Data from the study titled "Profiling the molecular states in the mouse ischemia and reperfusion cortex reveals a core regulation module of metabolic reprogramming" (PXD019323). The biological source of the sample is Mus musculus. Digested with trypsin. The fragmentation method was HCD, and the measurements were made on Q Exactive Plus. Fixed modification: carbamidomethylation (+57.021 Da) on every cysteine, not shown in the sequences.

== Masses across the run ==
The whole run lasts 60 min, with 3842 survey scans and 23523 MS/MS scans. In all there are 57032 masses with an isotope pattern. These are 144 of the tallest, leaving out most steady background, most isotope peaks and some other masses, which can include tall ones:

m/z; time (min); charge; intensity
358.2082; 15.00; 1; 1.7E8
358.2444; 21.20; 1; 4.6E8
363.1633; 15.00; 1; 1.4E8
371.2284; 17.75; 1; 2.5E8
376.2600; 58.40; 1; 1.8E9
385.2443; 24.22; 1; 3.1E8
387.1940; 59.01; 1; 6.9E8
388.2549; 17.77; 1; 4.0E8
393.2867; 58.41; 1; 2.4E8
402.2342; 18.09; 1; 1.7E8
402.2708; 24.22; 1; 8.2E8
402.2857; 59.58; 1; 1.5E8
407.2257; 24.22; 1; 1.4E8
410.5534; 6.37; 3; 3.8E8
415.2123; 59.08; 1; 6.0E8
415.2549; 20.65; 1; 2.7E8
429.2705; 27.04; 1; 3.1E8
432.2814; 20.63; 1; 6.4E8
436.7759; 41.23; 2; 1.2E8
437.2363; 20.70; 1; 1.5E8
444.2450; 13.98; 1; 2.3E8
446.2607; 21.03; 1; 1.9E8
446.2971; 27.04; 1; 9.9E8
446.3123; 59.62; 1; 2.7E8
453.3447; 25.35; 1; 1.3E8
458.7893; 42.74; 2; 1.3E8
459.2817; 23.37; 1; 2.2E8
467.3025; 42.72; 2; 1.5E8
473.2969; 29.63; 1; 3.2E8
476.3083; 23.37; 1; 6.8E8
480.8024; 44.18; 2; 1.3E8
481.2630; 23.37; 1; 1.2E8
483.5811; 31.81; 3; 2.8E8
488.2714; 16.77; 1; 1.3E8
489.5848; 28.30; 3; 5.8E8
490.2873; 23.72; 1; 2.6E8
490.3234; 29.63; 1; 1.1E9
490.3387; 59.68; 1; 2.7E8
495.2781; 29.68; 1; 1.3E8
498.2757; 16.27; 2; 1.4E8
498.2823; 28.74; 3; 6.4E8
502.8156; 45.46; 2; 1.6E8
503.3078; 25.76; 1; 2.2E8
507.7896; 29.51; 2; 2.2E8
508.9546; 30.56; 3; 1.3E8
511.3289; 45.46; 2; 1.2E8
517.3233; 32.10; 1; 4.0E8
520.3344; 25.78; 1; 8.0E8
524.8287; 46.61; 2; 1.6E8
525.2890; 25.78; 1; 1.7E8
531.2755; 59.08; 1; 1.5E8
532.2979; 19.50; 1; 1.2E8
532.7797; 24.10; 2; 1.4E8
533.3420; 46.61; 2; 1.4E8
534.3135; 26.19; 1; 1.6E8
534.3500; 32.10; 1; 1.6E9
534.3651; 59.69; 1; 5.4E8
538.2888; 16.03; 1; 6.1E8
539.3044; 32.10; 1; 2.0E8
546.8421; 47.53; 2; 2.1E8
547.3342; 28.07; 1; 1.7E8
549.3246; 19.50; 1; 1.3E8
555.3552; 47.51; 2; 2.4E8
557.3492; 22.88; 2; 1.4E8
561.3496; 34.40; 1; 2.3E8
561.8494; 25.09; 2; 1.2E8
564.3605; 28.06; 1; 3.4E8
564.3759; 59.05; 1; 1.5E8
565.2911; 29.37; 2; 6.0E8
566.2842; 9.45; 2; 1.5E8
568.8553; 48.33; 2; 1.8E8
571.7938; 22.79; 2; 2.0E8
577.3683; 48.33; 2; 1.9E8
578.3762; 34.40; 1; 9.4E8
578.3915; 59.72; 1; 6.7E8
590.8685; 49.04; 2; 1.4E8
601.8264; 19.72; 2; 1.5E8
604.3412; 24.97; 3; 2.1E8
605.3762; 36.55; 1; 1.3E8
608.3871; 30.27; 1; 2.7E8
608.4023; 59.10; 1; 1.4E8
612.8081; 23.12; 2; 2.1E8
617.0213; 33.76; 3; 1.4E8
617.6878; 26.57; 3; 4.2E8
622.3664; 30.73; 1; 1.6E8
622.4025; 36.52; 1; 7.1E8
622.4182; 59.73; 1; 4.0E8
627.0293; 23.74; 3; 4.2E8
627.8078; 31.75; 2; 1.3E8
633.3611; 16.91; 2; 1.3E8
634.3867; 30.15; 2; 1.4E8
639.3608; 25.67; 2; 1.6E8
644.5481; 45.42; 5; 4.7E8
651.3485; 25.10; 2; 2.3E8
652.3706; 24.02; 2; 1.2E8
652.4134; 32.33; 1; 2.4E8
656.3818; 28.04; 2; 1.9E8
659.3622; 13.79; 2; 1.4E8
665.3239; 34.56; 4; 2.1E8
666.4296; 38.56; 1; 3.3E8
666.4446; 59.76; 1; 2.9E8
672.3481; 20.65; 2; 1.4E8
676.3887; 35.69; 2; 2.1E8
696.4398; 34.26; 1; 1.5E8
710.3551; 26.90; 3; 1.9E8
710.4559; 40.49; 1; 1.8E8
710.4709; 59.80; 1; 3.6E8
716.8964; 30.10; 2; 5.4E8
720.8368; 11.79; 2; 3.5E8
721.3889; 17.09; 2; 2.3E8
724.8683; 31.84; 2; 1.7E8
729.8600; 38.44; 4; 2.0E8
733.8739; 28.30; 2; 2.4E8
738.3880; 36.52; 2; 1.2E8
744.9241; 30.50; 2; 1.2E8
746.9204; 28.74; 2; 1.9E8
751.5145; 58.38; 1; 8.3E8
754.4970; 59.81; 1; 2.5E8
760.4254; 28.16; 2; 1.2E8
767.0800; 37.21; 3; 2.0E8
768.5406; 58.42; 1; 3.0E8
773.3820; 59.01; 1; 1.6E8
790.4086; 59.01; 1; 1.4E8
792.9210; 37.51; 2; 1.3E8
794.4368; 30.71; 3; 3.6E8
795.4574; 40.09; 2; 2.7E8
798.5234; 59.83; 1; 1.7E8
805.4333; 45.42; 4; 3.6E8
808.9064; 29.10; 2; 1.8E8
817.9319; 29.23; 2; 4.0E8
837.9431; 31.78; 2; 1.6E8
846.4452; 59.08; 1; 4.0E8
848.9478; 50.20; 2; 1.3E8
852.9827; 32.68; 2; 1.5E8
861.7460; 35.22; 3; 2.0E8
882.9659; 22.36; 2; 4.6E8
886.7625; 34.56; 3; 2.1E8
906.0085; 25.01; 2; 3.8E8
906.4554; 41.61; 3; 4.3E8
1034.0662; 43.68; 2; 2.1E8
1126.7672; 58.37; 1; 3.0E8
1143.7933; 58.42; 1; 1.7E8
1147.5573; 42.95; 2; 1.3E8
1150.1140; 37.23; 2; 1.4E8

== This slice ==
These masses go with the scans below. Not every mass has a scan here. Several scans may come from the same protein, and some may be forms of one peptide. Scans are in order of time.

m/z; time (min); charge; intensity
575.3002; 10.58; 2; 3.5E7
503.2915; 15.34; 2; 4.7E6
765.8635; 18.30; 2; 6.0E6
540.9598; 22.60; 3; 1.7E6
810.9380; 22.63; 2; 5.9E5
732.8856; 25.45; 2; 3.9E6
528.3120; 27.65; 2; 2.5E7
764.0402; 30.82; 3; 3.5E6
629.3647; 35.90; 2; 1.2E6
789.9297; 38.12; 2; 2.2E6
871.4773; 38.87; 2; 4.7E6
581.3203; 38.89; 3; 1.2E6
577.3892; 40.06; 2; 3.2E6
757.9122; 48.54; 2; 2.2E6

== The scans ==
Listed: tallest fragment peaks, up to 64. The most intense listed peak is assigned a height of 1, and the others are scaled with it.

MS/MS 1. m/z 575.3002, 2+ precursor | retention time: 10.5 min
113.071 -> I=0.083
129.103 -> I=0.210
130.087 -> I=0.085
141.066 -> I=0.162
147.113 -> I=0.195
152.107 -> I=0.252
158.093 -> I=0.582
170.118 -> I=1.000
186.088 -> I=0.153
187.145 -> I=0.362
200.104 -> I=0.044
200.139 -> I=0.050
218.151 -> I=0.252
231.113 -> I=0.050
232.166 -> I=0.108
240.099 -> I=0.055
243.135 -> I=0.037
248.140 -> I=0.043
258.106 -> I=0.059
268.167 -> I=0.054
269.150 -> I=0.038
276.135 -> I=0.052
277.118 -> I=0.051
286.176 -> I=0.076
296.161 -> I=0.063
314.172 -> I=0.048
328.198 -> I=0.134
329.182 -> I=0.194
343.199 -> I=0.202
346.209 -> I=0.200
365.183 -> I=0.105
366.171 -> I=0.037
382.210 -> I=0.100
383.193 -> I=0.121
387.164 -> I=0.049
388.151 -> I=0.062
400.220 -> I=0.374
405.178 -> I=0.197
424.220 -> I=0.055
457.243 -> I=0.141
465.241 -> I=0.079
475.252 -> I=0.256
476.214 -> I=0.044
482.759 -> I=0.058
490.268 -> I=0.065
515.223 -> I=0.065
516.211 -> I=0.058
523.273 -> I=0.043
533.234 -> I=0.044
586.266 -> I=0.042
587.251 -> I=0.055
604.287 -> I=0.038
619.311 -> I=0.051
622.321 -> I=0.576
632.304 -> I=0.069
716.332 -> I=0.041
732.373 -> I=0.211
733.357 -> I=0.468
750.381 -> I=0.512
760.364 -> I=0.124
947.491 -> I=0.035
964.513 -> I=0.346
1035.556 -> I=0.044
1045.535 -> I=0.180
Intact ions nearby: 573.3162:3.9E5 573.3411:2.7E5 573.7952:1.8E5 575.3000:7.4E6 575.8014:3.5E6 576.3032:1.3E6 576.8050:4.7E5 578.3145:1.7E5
Explained peaks: 129.103 y1-H2O, 130.087 y1-NH3, 147.113 y1, 158.093 a2, 186.088 b2, 200.104 internal QA, 200.139 y2-H2O, 218.151 y2, 248.140 internal QF-CO, 276.135 internal QF, 277.118 internal FE, 286.176 internal AK[+86.0368], 328.198 y3-H2O, 329.182 y3-NH3, 343.199 internal K[+86.0368]Q, 346.209 y3, 382.210 b3-H2O, 383.193 b3-NH3, 387.164 internal QFE-H2O, 400.220 b3, 405.178 internal QFE, 457.243 y4-H2O, 475.252 y4, 476.214 internal FEQA, 482.759 y7^2, 490.268 internal K[+86.0368]QF, 533.234 internal QFEQ, 619.311 internal K[+86.0368]QFE, 622.321 y5, 732.373 y6-H2O, 733.357 y6-NH3, 750.381 y6, 947.491 y7-NH3, 964.513 y7, 1035.556 y8
Best hit: NAK[+86.0368]QFEQAK
Posterior probability: 90%
From: Gamma-soluble NSF attachment protein (Napg, Q9CWZ7)

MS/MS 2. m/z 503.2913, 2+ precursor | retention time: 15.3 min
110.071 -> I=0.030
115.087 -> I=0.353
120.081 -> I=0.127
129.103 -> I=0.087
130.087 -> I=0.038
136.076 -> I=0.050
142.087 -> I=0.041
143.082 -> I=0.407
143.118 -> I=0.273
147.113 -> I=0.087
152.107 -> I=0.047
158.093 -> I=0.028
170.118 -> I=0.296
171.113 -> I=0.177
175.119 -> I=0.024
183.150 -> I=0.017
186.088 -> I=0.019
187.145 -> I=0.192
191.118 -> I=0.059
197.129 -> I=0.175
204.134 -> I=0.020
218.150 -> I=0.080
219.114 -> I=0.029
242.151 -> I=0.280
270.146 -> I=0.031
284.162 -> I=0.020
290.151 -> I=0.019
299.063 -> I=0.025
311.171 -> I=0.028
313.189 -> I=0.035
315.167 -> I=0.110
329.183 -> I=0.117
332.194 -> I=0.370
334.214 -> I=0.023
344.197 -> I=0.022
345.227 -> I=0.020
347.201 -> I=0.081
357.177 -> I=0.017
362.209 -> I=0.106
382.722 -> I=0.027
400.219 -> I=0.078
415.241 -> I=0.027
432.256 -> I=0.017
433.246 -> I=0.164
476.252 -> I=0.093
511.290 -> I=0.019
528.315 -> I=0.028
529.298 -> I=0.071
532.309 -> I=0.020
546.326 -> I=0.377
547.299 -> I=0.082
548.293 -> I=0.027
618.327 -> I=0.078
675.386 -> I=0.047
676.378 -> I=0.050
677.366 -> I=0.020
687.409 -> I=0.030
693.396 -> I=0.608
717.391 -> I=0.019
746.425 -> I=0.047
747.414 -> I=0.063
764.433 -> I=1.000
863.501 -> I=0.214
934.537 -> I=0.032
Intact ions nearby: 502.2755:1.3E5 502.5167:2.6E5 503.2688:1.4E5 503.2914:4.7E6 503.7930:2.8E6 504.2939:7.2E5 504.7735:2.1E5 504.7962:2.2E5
Explained peaks: 115.087 a2, 120.081 imm(F), 129.103 y1-H2O, 130.087 y1-NH3, 143.082 b2, 143.118 internal AV-CO, 147.113 y1, 158.093 internal NA-CO, 171.113 internal AV, 186.088 internal NA, 191.118 internal AF-CO, 218.150 y2, 219.114 internal AF, 242.151 b3, 313.189 b4, 315.167 y3-NH3, 329.183 b6-NH3^2, 332.194 y3, 334.214 internal FK[+86.0368]-CO, 347.201 y5^2, 362.209 internal FK[+86.0368], 382.722 y6^2, 400.219 internal K[+86.0368]NA, 432.256 y7^2, 433.246 internal AFK[+86.0368], 476.252 internal FK[+86.0368]N, 528.315 y4-H2O, 529.298 y4-NH3, 546.326 y4, 693.396 y5, 764.433 y6, 863.501 y7, 934.537 y8
Best hit: AAVAFK[+86.0368]NAK
Posterior probability: 90%
From: Gamma-soluble NSF attachment protein (Napg, Q9CWZ7)

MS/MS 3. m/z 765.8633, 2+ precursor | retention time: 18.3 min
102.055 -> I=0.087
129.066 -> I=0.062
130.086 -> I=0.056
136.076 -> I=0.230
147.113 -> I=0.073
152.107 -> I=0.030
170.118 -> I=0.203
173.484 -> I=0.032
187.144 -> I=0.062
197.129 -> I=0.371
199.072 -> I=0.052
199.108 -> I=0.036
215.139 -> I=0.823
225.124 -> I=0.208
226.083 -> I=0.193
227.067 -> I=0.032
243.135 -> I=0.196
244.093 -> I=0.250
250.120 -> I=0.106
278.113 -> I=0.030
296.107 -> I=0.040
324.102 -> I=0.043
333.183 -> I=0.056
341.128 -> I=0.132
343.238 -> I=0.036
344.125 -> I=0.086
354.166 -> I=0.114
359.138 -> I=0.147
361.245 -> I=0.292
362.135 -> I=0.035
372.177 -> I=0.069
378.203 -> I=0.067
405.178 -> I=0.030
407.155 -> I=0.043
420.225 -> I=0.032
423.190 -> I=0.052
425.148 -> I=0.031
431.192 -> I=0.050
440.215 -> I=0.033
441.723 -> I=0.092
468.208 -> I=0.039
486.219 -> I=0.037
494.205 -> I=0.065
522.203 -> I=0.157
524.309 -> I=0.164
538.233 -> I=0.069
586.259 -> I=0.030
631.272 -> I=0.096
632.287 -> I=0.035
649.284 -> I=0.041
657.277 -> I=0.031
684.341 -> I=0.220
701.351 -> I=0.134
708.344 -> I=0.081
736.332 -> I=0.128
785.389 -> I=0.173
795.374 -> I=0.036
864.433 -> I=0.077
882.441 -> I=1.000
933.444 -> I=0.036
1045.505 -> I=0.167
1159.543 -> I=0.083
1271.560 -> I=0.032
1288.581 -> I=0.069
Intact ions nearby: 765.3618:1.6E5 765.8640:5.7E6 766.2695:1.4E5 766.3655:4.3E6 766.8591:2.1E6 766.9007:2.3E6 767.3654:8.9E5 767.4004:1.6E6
Explained peaks: 102.055 a1, 130.086 y1-NH3, 136.076 imm(Y), 147.113 y1, 199.108 internal PT, 215.139 a2, 225.124 b2-H2O, 226.083 internal EN-H2O, 243.135 b2, 244.093 internal EN, 250.120 internal NY-CO, 278.113 internal NY, 296.107 internal CY-CO, 324.102 internal CY, 341.128 internal PTC-H2O, 354.166 b3-H2O, 359.138 internal PTC, 361.245 y2, 372.177 b3, 378.203 internal YK[+86.0368], 407.155 internal ENY, 425.148 internal TCY, 441.723 y6^2, 468.208 b4-H2O, 486.219 b4, 522.203 internal YPTC, 524.309 y3, 538.233 internal CYK[+86.0368], 631.272 b5-H2O, 649.284 b5, 684.341 y4, 736.332 internal PTCYK[+86.0368], 785.389 y5, 864.433 y6-H2O, 882.441 y6, 1045.505 y7, 1159.543 y8, 1271.560 y9-NH3, 1288.581 y9
Best hit: EIENYPTCYK[+86.0368]K
Posterior probability: 90%
From: Gamma-soluble NSF attachment protein (Napg, Q9CWZ7)

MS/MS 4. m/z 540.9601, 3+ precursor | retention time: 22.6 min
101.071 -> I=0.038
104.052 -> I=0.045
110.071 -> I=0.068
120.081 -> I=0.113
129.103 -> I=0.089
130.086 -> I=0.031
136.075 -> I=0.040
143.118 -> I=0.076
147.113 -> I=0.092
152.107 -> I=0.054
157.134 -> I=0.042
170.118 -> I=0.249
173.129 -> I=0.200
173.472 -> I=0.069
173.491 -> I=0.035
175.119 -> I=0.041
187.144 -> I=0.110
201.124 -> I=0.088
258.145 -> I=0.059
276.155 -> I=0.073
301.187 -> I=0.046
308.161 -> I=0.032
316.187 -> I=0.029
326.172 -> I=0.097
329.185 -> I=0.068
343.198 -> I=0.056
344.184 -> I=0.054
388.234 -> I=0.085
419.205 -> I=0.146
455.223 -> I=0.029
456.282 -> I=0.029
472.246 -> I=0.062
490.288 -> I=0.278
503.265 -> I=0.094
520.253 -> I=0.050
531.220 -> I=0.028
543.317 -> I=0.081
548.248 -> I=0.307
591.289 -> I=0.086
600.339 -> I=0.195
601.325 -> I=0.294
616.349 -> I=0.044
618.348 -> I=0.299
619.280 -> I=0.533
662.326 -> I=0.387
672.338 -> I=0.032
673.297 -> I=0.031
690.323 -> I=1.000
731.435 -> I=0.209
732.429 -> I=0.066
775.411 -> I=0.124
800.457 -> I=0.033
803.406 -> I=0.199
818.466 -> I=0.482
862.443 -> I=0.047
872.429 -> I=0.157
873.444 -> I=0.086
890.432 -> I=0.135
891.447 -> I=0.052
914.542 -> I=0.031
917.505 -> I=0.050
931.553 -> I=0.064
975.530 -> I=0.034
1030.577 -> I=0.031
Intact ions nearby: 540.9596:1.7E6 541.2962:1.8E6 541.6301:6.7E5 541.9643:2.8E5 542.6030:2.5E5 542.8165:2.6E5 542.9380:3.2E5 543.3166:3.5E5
Explained peaks: 101.071 imm(Q), 120.081 imm(F), 129.103 y1-H2O, 130.086 y1-NH3, 147.113 y1, 173.129 internal LS-CO, 201.124 internal LS, 258.145 y2-H2O, 276.155 y2, 316.187 internal K[+86.0368]E-CO, 326.172 internal K[+86.0368]E-H2O, 329.185 internal SIQ, 343.198 internal QK[+86.0368], 344.184 internal K[+86.0368]E, 419.205 b3, 456.282 internal IQK[+86.0368], 490.288 y3, 520.253 a4, 531.220 b4-NH3, 543.317 internal SIQK[+86.0368], 548.248 b4, 591.289 a5, 600.339 y4-H2O, 601.325 y4-NH3, 618.348 y4, 619.280 b5, 662.326 a6, 673.297 b6-NH3, 690.323 b6, 731.435 y5, 775.411 a7, 800.457 y6-H2O, 803.406 b7, 818.466 y6, 862.443 a8, 872.429 b8-H2O, 890.432 b8, 931.553 y7
Best hit: RFDEAALSIQK[+86.0368]EK
Posterior probability: 90%
From: Gamma-soluble NSF attachment protein (Napg, Q9CWZ7)

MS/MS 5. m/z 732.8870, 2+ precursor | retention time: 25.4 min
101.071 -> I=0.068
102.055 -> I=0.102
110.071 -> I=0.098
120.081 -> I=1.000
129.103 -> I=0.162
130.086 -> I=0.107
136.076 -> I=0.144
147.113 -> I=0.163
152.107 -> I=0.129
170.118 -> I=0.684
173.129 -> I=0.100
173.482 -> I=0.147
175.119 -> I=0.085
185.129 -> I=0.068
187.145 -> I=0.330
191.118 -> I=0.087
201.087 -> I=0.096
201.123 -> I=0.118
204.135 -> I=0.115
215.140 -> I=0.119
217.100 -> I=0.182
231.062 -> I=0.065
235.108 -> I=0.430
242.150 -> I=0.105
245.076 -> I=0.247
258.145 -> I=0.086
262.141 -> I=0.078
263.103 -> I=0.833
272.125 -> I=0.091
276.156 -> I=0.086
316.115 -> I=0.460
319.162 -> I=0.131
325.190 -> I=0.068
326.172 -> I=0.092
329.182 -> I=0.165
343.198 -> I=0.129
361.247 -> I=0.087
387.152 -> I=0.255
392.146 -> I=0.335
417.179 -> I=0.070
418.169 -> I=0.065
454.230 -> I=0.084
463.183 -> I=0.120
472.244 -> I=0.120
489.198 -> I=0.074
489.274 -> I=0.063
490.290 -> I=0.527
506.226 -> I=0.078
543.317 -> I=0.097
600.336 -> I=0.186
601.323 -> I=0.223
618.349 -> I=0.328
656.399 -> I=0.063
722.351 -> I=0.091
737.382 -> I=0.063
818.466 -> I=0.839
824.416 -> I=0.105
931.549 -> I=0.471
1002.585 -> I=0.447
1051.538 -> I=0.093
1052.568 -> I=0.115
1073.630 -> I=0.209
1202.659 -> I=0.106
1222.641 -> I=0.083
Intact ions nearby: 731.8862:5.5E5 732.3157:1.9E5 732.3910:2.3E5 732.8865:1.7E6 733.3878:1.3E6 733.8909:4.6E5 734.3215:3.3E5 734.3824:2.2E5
Compared with scan 4, this peptide measures about 156.10 Da lighter. The peaks in common include that scan's y1, y2, y3, y4, y6 and y7. Moved by the same mass: that scan's b3 to 263.103 (b2 here), b4 to 392.146 (b3 here), b5 to 463.183 (b4 here).
Explained peaks: 101.071 imm(Q), 102.055 imm(E), 120.081 imm(F), 129.103 y1-H2O, 130.086 y1-NH3, 147.113 y1, 173.129 internal LS-CO, 185.129 internal AL, 201.087 internal EA, 201.123 internal LS, 235.108 a2, 242.150 internal IQ, 245.076 internal DE, 258.145 y2-H2O, 263.103 b2, 272.125 internal EAA, 276.156 y2, 316.115 internal DEA, 329.182 internal SIQ, 343.198 internal QK[+86.0368], 387.152 internal DEAA, 392.146 b3, 454.230 internal QK[+86.0368]E-H2O, 463.183 b4, 472.244 internal QK[+86.0368]E, 490.290 y3, 543.317 internal SIQK[+86.0368], 600.336 y4-H2O, 601.323 y4-NH3, 618.349 y4, 818.466 y6, 931.549 y7, 1002.585 y8, 1073.630 y9, 1202.659 y10
Best hit: FDEAALSIQK[+86.0368]EK
Posterior probability: 90%
From: Gamma-soluble NSF attachment protein (Napg, Q9CWZ7)

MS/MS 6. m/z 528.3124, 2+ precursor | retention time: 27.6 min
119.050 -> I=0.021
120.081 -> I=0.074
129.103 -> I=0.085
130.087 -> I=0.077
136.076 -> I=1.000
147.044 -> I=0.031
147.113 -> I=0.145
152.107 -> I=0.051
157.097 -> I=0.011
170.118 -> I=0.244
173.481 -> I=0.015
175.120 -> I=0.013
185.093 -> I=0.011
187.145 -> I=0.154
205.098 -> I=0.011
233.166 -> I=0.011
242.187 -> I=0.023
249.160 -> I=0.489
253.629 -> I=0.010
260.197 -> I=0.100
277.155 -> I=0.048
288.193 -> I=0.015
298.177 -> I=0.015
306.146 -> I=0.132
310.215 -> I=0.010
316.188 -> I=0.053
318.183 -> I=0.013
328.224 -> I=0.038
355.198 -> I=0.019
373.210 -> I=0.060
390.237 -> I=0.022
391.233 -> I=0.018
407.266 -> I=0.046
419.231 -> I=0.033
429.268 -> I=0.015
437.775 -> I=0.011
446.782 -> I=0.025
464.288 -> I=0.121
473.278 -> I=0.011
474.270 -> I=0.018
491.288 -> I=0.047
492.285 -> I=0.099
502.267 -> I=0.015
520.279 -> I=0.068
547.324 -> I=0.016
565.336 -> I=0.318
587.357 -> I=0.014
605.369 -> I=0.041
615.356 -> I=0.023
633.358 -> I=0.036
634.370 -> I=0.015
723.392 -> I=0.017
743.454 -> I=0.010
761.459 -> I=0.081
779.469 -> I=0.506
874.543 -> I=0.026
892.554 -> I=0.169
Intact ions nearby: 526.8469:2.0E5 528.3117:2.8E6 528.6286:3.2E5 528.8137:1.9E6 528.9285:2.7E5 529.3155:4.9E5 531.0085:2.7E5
Explained peaks: 120.081 imm(F), 129.103 y1-H2O, 130.087 y1-NH3, 136.076 imm(Y), 147.113 y1, 205.098 internal GF, 242.187 y2-H2O, 249.160 a2, 260.197 y2, 277.155 b2, 288.193 internal K[+86.0368]T-CO, 298.177 internal K[+86.0368]T-H2O, 306.146 internal TGF, 316.188 internal K[+86.0368]T, 318.183 internal GFL, 328.224 internal LK[+86.0368], 355.198 internal K[+86.0368]TG-H2O, 373.210 internal K[+86.0368]TG, 390.237 y6^2, 407.266 y3, 419.231 internal TGFL, 437.775 y7-H2O^2, 446.782 y7^2, 464.288 y4, 473.278 b3-H2O, 491.288 b3, 520.279 internal K[+86.0368]TGF, 547.324 y5-H2O, 565.336 y5, 761.459 y6-H2O, 779.469 y6, 874.543 y7-H2O, 892.554 y7
Best hit: YLK[+86.0368]TGFLK
Posterior probability: 90%
From: Gamma-soluble NSF attachment protein (Napg, Q9CWZ7)

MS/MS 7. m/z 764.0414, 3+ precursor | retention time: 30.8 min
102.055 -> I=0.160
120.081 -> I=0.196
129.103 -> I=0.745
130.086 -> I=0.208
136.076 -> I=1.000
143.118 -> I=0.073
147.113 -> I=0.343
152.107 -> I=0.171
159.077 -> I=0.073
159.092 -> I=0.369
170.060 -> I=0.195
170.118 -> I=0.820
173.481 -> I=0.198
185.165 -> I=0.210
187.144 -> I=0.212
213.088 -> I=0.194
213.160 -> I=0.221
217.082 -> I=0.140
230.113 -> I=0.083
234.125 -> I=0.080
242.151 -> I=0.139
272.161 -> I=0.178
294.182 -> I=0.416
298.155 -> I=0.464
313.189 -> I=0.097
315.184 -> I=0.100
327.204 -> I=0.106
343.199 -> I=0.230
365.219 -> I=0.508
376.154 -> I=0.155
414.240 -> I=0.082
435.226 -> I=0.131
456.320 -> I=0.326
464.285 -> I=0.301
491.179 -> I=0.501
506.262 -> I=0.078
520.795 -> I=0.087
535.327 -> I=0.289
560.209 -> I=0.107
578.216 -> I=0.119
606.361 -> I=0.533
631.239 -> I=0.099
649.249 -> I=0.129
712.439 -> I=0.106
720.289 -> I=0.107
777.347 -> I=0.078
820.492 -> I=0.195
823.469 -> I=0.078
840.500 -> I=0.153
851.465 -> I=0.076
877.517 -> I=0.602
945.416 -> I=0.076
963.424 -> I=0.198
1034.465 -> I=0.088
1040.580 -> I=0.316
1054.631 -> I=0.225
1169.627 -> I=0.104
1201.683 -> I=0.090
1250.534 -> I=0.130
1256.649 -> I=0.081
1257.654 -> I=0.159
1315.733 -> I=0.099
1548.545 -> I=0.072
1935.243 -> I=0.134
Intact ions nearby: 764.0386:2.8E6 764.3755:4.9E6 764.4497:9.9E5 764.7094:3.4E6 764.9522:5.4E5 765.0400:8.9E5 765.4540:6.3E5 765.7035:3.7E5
Explained peaks: 102.055 imm(E), 120.081 imm(F), 129.103 y1-H2O, 130.086 y1-NH3, 136.076 imm(Y), 147.113 y1, 159.077 internal SA, 159.092 imm(W), 213.088 internal PD, 217.082 internal SE, 230.113 internal SAA, 242.151 internal AAV, 272.161 internal GK[+86.0368], 294.182 y2, 298.155 b2-NH3, 313.189 internal AAVA, 315.184 b2, 343.199 internal GK[+86.0368]A, 365.219 y3, 376.154 internal PDY, 435.226 internal YGK[+86.0368], 464.285 y4, 491.179 internal PDYD, 506.262 internal YGK[+86.0368]A, 520.795 y9^2, 535.327 y5, 606.361 y6, 649.249 internal PDYDSA, 820.492 y7, 877.517 y8, 945.416 b8-H2O, 963.424 b8, 1034.465 b9, 1040.580 y9, 1169.627 y10, 1250.534 b11, 1256.649 y11
Best hit: WKPDYDSAASEYGK[+86.0368]AAVAFK
Posterior probability: 90%
From: Gamma-soluble NSF attachment protein (Napg, Q9CWZ7)

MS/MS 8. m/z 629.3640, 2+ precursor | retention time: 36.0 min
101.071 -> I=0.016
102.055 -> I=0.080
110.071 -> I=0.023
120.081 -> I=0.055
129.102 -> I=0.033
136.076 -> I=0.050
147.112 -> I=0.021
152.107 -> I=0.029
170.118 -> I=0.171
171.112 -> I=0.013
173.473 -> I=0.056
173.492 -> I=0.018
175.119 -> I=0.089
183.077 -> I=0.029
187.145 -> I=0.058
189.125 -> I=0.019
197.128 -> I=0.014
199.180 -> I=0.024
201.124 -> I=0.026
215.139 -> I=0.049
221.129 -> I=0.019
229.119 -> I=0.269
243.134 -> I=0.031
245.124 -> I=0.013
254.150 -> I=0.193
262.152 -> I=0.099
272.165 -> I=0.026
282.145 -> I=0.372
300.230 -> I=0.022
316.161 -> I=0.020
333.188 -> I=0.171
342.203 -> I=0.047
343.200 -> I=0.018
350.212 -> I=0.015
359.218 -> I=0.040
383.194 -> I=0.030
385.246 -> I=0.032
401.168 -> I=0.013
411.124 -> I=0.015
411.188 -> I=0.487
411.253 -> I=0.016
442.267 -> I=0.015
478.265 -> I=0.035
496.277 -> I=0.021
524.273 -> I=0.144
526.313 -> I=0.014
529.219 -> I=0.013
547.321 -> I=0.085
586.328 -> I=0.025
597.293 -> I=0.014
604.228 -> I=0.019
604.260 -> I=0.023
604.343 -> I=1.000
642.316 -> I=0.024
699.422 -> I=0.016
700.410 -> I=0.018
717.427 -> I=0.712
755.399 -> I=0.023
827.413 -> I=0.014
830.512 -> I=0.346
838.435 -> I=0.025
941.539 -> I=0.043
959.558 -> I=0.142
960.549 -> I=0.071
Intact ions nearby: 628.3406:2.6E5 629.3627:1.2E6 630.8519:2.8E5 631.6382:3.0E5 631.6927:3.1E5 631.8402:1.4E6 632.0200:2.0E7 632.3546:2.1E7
Explained peaks: 101.071 a1, 102.055 imm(E), 171.112 internal AV, 175.119 y1, 183.077 b2-NH3, 201.124 internal VE-CO, 215.139 internal EL-CO, 229.119 internal VE, 243.134 internal EL, 245.124 y2-NH3, 262.152 y2, 282.145 b3-NH3, 316.161 y3-NH3, 333.188 y3, 342.203 internal VEL, 343.200 internal GK[+86.0368]A, 350.212 y6-H2O^2, 359.218 y6^2, 385.246 internal LGK[+86.0368], 411.188 b4-NH3, 524.273 b5-NH3, 547.321 y4, 586.328 y5-H2O, 604.343 y5, 699.422 y6-H2O, 717.427 y6, 830.512 y7, 941.539 y8-H2O, 959.558 y8
Best hit: QAVELLGK[+86.0368]ASR
Posterior probability: 90%
From: Gamma-soluble NSF attachment protein (Napg, Q9CWZ7)

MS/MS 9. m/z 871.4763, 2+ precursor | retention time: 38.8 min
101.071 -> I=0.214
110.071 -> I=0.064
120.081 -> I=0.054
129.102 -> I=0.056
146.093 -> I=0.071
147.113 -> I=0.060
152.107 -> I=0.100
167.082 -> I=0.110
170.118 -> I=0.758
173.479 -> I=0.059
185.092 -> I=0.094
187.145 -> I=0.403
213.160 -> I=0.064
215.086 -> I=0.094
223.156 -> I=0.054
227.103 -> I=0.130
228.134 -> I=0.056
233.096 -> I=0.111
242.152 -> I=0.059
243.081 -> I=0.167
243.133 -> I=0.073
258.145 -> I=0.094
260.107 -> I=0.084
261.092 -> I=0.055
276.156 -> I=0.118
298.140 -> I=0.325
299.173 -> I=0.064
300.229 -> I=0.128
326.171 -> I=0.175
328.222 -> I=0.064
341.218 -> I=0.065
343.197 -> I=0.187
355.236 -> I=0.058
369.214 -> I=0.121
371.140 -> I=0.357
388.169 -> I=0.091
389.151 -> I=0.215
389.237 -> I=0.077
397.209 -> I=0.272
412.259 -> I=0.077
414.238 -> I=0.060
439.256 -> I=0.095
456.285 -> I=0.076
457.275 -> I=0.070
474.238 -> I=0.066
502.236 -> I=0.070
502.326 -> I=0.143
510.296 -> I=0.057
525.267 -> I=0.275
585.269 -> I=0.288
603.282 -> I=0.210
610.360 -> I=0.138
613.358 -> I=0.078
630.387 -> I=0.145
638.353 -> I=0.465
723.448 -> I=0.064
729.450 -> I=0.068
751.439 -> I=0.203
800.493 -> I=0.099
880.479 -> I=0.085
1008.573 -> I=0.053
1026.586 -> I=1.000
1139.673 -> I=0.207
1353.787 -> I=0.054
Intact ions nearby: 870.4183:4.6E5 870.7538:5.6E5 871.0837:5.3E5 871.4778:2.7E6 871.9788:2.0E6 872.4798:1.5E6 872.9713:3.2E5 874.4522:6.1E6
Explained peaks: 101.071 imm(Q), 129.102 y1-H2O, 147.113 y1, 233.096 a2, 243.081 b2-H2O, 258.145 y2-H2O, 261.092 b2, 276.156 y2, 298.140 internal PEA, 299.173 internal AVQ, 341.218 internal VQL, 355.236 internal QLI, 371.140 b3-H2O, 389.151 b3, 389.237 y3, 397.209 internal PEAV, 412.259 internal AVQL, 456.285 internal QK[+86.0368]L, 474.238 internal MQK[+86.0368], 502.326 y4, 525.267 internal PEAVQ, 585.269 b4-H2O, 603.282 b4, 613.358 y5-NH3, 630.387 y5, 638.353 internal PEAVQL, 729.450 y6, 800.493 y7, 1008.573 y9-H2O, 1026.586 y9, 1139.673 y10, 1353.787 y11
Best hit: EMQK[+86.0368]LPEAVQLIEK
Posterior probability: 90%
From: Gamma-soluble NSF attachment protein (Napg, Q9CWZ7)

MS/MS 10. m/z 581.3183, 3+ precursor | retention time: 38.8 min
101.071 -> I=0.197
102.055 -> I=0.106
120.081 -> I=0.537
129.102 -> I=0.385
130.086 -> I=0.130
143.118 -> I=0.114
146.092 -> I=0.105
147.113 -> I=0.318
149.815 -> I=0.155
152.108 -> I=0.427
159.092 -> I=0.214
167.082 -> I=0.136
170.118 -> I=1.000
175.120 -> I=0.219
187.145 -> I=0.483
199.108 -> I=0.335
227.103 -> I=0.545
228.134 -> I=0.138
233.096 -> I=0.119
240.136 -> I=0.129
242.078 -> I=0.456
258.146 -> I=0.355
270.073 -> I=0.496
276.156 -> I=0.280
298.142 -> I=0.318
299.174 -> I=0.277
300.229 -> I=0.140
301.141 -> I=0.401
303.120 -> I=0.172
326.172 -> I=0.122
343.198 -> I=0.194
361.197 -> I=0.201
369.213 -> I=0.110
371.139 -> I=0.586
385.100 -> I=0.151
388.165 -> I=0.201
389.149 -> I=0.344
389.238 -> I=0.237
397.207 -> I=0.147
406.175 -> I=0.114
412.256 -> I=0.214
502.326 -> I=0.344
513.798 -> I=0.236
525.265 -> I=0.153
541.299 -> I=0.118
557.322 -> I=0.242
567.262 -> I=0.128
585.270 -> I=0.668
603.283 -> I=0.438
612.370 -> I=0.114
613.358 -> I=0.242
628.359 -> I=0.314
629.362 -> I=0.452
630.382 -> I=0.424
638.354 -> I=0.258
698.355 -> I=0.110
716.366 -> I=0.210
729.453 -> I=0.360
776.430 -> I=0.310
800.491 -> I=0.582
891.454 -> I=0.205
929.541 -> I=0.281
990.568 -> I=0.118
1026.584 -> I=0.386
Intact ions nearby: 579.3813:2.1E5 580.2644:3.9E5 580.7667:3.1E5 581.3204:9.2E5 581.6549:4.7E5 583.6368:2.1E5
The same neutral mass as scan 9, in a different charge state and at about the same time. The peaks in common include scan 9's y1, y2, y3, y4, y5, y6, y7 and y9.
Explained peaks: 101.071 imm(Q), 102.055 a1, 129.102 y1-H2O, 130.086 y1-NH3, 147.113 y1, 233.096 a2, 258.146 y2-H2O, 276.156 y2, 298.142 internal PEA, 299.174 internal AVQ, 371.139 b3-H2O, 389.149 b3, 389.238 y3, 397.207 internal PEAV, 412.256 internal AVQL, 502.326 y4, 513.798 y9^2, 525.265 internal PEAVQ, 585.270 b4-H2O, 603.283 b4, 612.370 y5-H2O, 613.358 y5-NH3, 630.382 y5, 638.354 internal PEAVQL, 698.355 b5-H2O, 716.366 b5, 729.453 y6, 800.491 y7, 929.541 y8, 1026.584 y9
Best hit: EMQK[+86.0368]LPEAVQLIEK
Posterior probability: 90%
From: Gamma-soluble NSF attachment protein (Napg, Q9CWZ7)

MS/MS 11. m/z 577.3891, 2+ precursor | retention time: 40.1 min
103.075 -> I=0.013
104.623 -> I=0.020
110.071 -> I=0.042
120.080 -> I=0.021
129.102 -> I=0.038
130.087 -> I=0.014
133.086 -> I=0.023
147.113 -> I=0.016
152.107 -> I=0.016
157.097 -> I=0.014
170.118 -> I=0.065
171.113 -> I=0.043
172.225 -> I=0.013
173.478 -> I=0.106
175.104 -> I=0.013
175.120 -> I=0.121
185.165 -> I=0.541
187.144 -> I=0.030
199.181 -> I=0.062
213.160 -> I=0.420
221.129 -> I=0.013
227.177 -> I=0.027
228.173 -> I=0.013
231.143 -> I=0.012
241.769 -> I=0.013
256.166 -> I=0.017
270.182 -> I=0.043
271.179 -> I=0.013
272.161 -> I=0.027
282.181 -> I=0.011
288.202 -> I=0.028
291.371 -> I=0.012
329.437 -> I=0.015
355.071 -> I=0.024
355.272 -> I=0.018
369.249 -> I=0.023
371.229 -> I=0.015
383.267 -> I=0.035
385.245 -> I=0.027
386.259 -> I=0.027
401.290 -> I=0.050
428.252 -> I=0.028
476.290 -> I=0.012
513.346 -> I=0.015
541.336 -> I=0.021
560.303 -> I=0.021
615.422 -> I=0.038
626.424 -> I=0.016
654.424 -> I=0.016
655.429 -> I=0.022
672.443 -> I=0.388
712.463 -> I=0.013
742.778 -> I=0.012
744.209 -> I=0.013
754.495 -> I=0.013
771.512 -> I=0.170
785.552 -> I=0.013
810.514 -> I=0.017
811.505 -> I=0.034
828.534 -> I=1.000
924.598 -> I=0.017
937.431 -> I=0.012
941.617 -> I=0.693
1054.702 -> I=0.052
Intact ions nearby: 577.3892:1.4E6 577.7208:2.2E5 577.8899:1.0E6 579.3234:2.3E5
Explained peaks: 129.102 internal GV-CO, 157.097 internal GV, 171.113 internal IG, 175.120 y1, 185.165 a2, 199.181 internal LI-CO, 213.160 b2, 227.177 internal LI, 270.182 internal IGV, 271.179 y2-NH3, 272.161 internal GK[+86.0368], 288.202 y2, 355.272 a4, 371.229 internal VGK[+86.0368], 383.267 b4, 385.245 internal GK[+86.0368]L, 386.259 y6^2, 401.290 y3, 428.252 internal GVGK[+86.0368], 615.422 y4, 672.443 y5, 771.512 y6, 811.505 y7-NH3, 828.534 y7, 924.598 y8-NH3, 941.617 y8, 1054.702 y9
Best hit: VLIGVGK[+86.0368]LLR
Posterior probability: 90%
From: Splicing factor 3B subunit 3 (Sf3b3, Q921M3)

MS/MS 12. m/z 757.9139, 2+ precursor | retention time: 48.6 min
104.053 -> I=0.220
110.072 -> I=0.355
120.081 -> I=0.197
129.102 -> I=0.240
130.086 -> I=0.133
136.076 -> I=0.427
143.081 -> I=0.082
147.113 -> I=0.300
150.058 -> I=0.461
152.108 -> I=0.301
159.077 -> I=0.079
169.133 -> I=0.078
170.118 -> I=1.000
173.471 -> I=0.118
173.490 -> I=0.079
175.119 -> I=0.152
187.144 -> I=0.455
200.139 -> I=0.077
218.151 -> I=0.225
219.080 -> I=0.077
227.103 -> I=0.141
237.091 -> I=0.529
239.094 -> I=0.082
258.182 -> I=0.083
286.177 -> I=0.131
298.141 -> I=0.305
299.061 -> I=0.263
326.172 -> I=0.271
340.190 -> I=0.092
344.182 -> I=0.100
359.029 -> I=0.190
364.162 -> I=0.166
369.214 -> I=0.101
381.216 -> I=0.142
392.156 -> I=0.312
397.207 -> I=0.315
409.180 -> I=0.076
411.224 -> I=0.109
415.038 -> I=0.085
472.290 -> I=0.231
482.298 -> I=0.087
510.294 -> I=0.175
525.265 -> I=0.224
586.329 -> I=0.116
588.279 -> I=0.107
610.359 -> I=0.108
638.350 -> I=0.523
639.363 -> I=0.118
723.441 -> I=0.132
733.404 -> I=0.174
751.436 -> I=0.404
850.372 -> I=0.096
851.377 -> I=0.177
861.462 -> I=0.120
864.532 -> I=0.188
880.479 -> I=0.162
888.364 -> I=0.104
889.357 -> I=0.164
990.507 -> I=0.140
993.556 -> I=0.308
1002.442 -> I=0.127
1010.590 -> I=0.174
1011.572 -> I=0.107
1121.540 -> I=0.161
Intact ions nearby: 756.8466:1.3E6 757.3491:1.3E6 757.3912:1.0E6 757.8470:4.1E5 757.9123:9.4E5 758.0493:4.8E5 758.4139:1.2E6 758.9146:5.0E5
Explained peaks: 104.053 imm(M), 150.058 y1, 219.080 y2-H2O, 237.091 y2, 298.141 internal PEA, 340.190 b3, 397.207 internal PEAV, 411.224 b4, 482.298 a5, 510.294 b5, 525.265 internal PEAVQ, 610.359 a6, 638.350 b6, 723.441 a7, 751.436 b7, 864.532 b8, 993.556 b9
Best hit: LPEAVQLIEK[+86.0368]ASM
Posterior probability: 90%
From: Gamma-soluble NSF attachment protein (Napg, Q9CWZ7)

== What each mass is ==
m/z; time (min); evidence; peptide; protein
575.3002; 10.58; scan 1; NAK[+86.0368]QFEQAK; Napg
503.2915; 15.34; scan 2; AAVAFK[+86.0368]NAK; Napg
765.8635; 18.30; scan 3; EIENYPTCYK[+86.0368]K; Napg
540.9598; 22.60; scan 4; RFDEAALSIQK[+86.0368]EK; Napg
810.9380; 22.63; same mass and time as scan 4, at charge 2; RFDEAALSIQK[+86.0368]EK; Napg
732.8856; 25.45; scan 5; FDEAALSIQK[+86.0368]EK; Napg
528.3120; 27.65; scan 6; YLK[+86.0368]TGFLK; Napg
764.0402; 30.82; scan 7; WKPDYDSAASEYGK[+86.0368]AAVAFK; Napg
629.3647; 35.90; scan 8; QAVELLGK[+86.0368]ASR; Napg
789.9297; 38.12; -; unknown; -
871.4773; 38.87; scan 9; EMQK[+86.0368]LPEAVQLIEK; Napg
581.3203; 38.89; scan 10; EMQK[+86.0368]LPEAVQLIEK; Napg
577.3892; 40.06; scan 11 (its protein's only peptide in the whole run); VLIGVGK[+86.0368]LLR; Sf3b3 (rests on one peptide)
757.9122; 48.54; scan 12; LPEAVQLIEK[+86.0368]ASM; Napg

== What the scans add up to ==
- Scans 1, 2, 3, 4, 5, 6, 7, 8, 9, 10 and 12: 10 peptides of Gamma-soluble NSF attachment protein (Napg, Q9CWZ7). These scans cover residues 19-55, 87-103, 152-162, 169-181 and 186-196 of its 312 residues.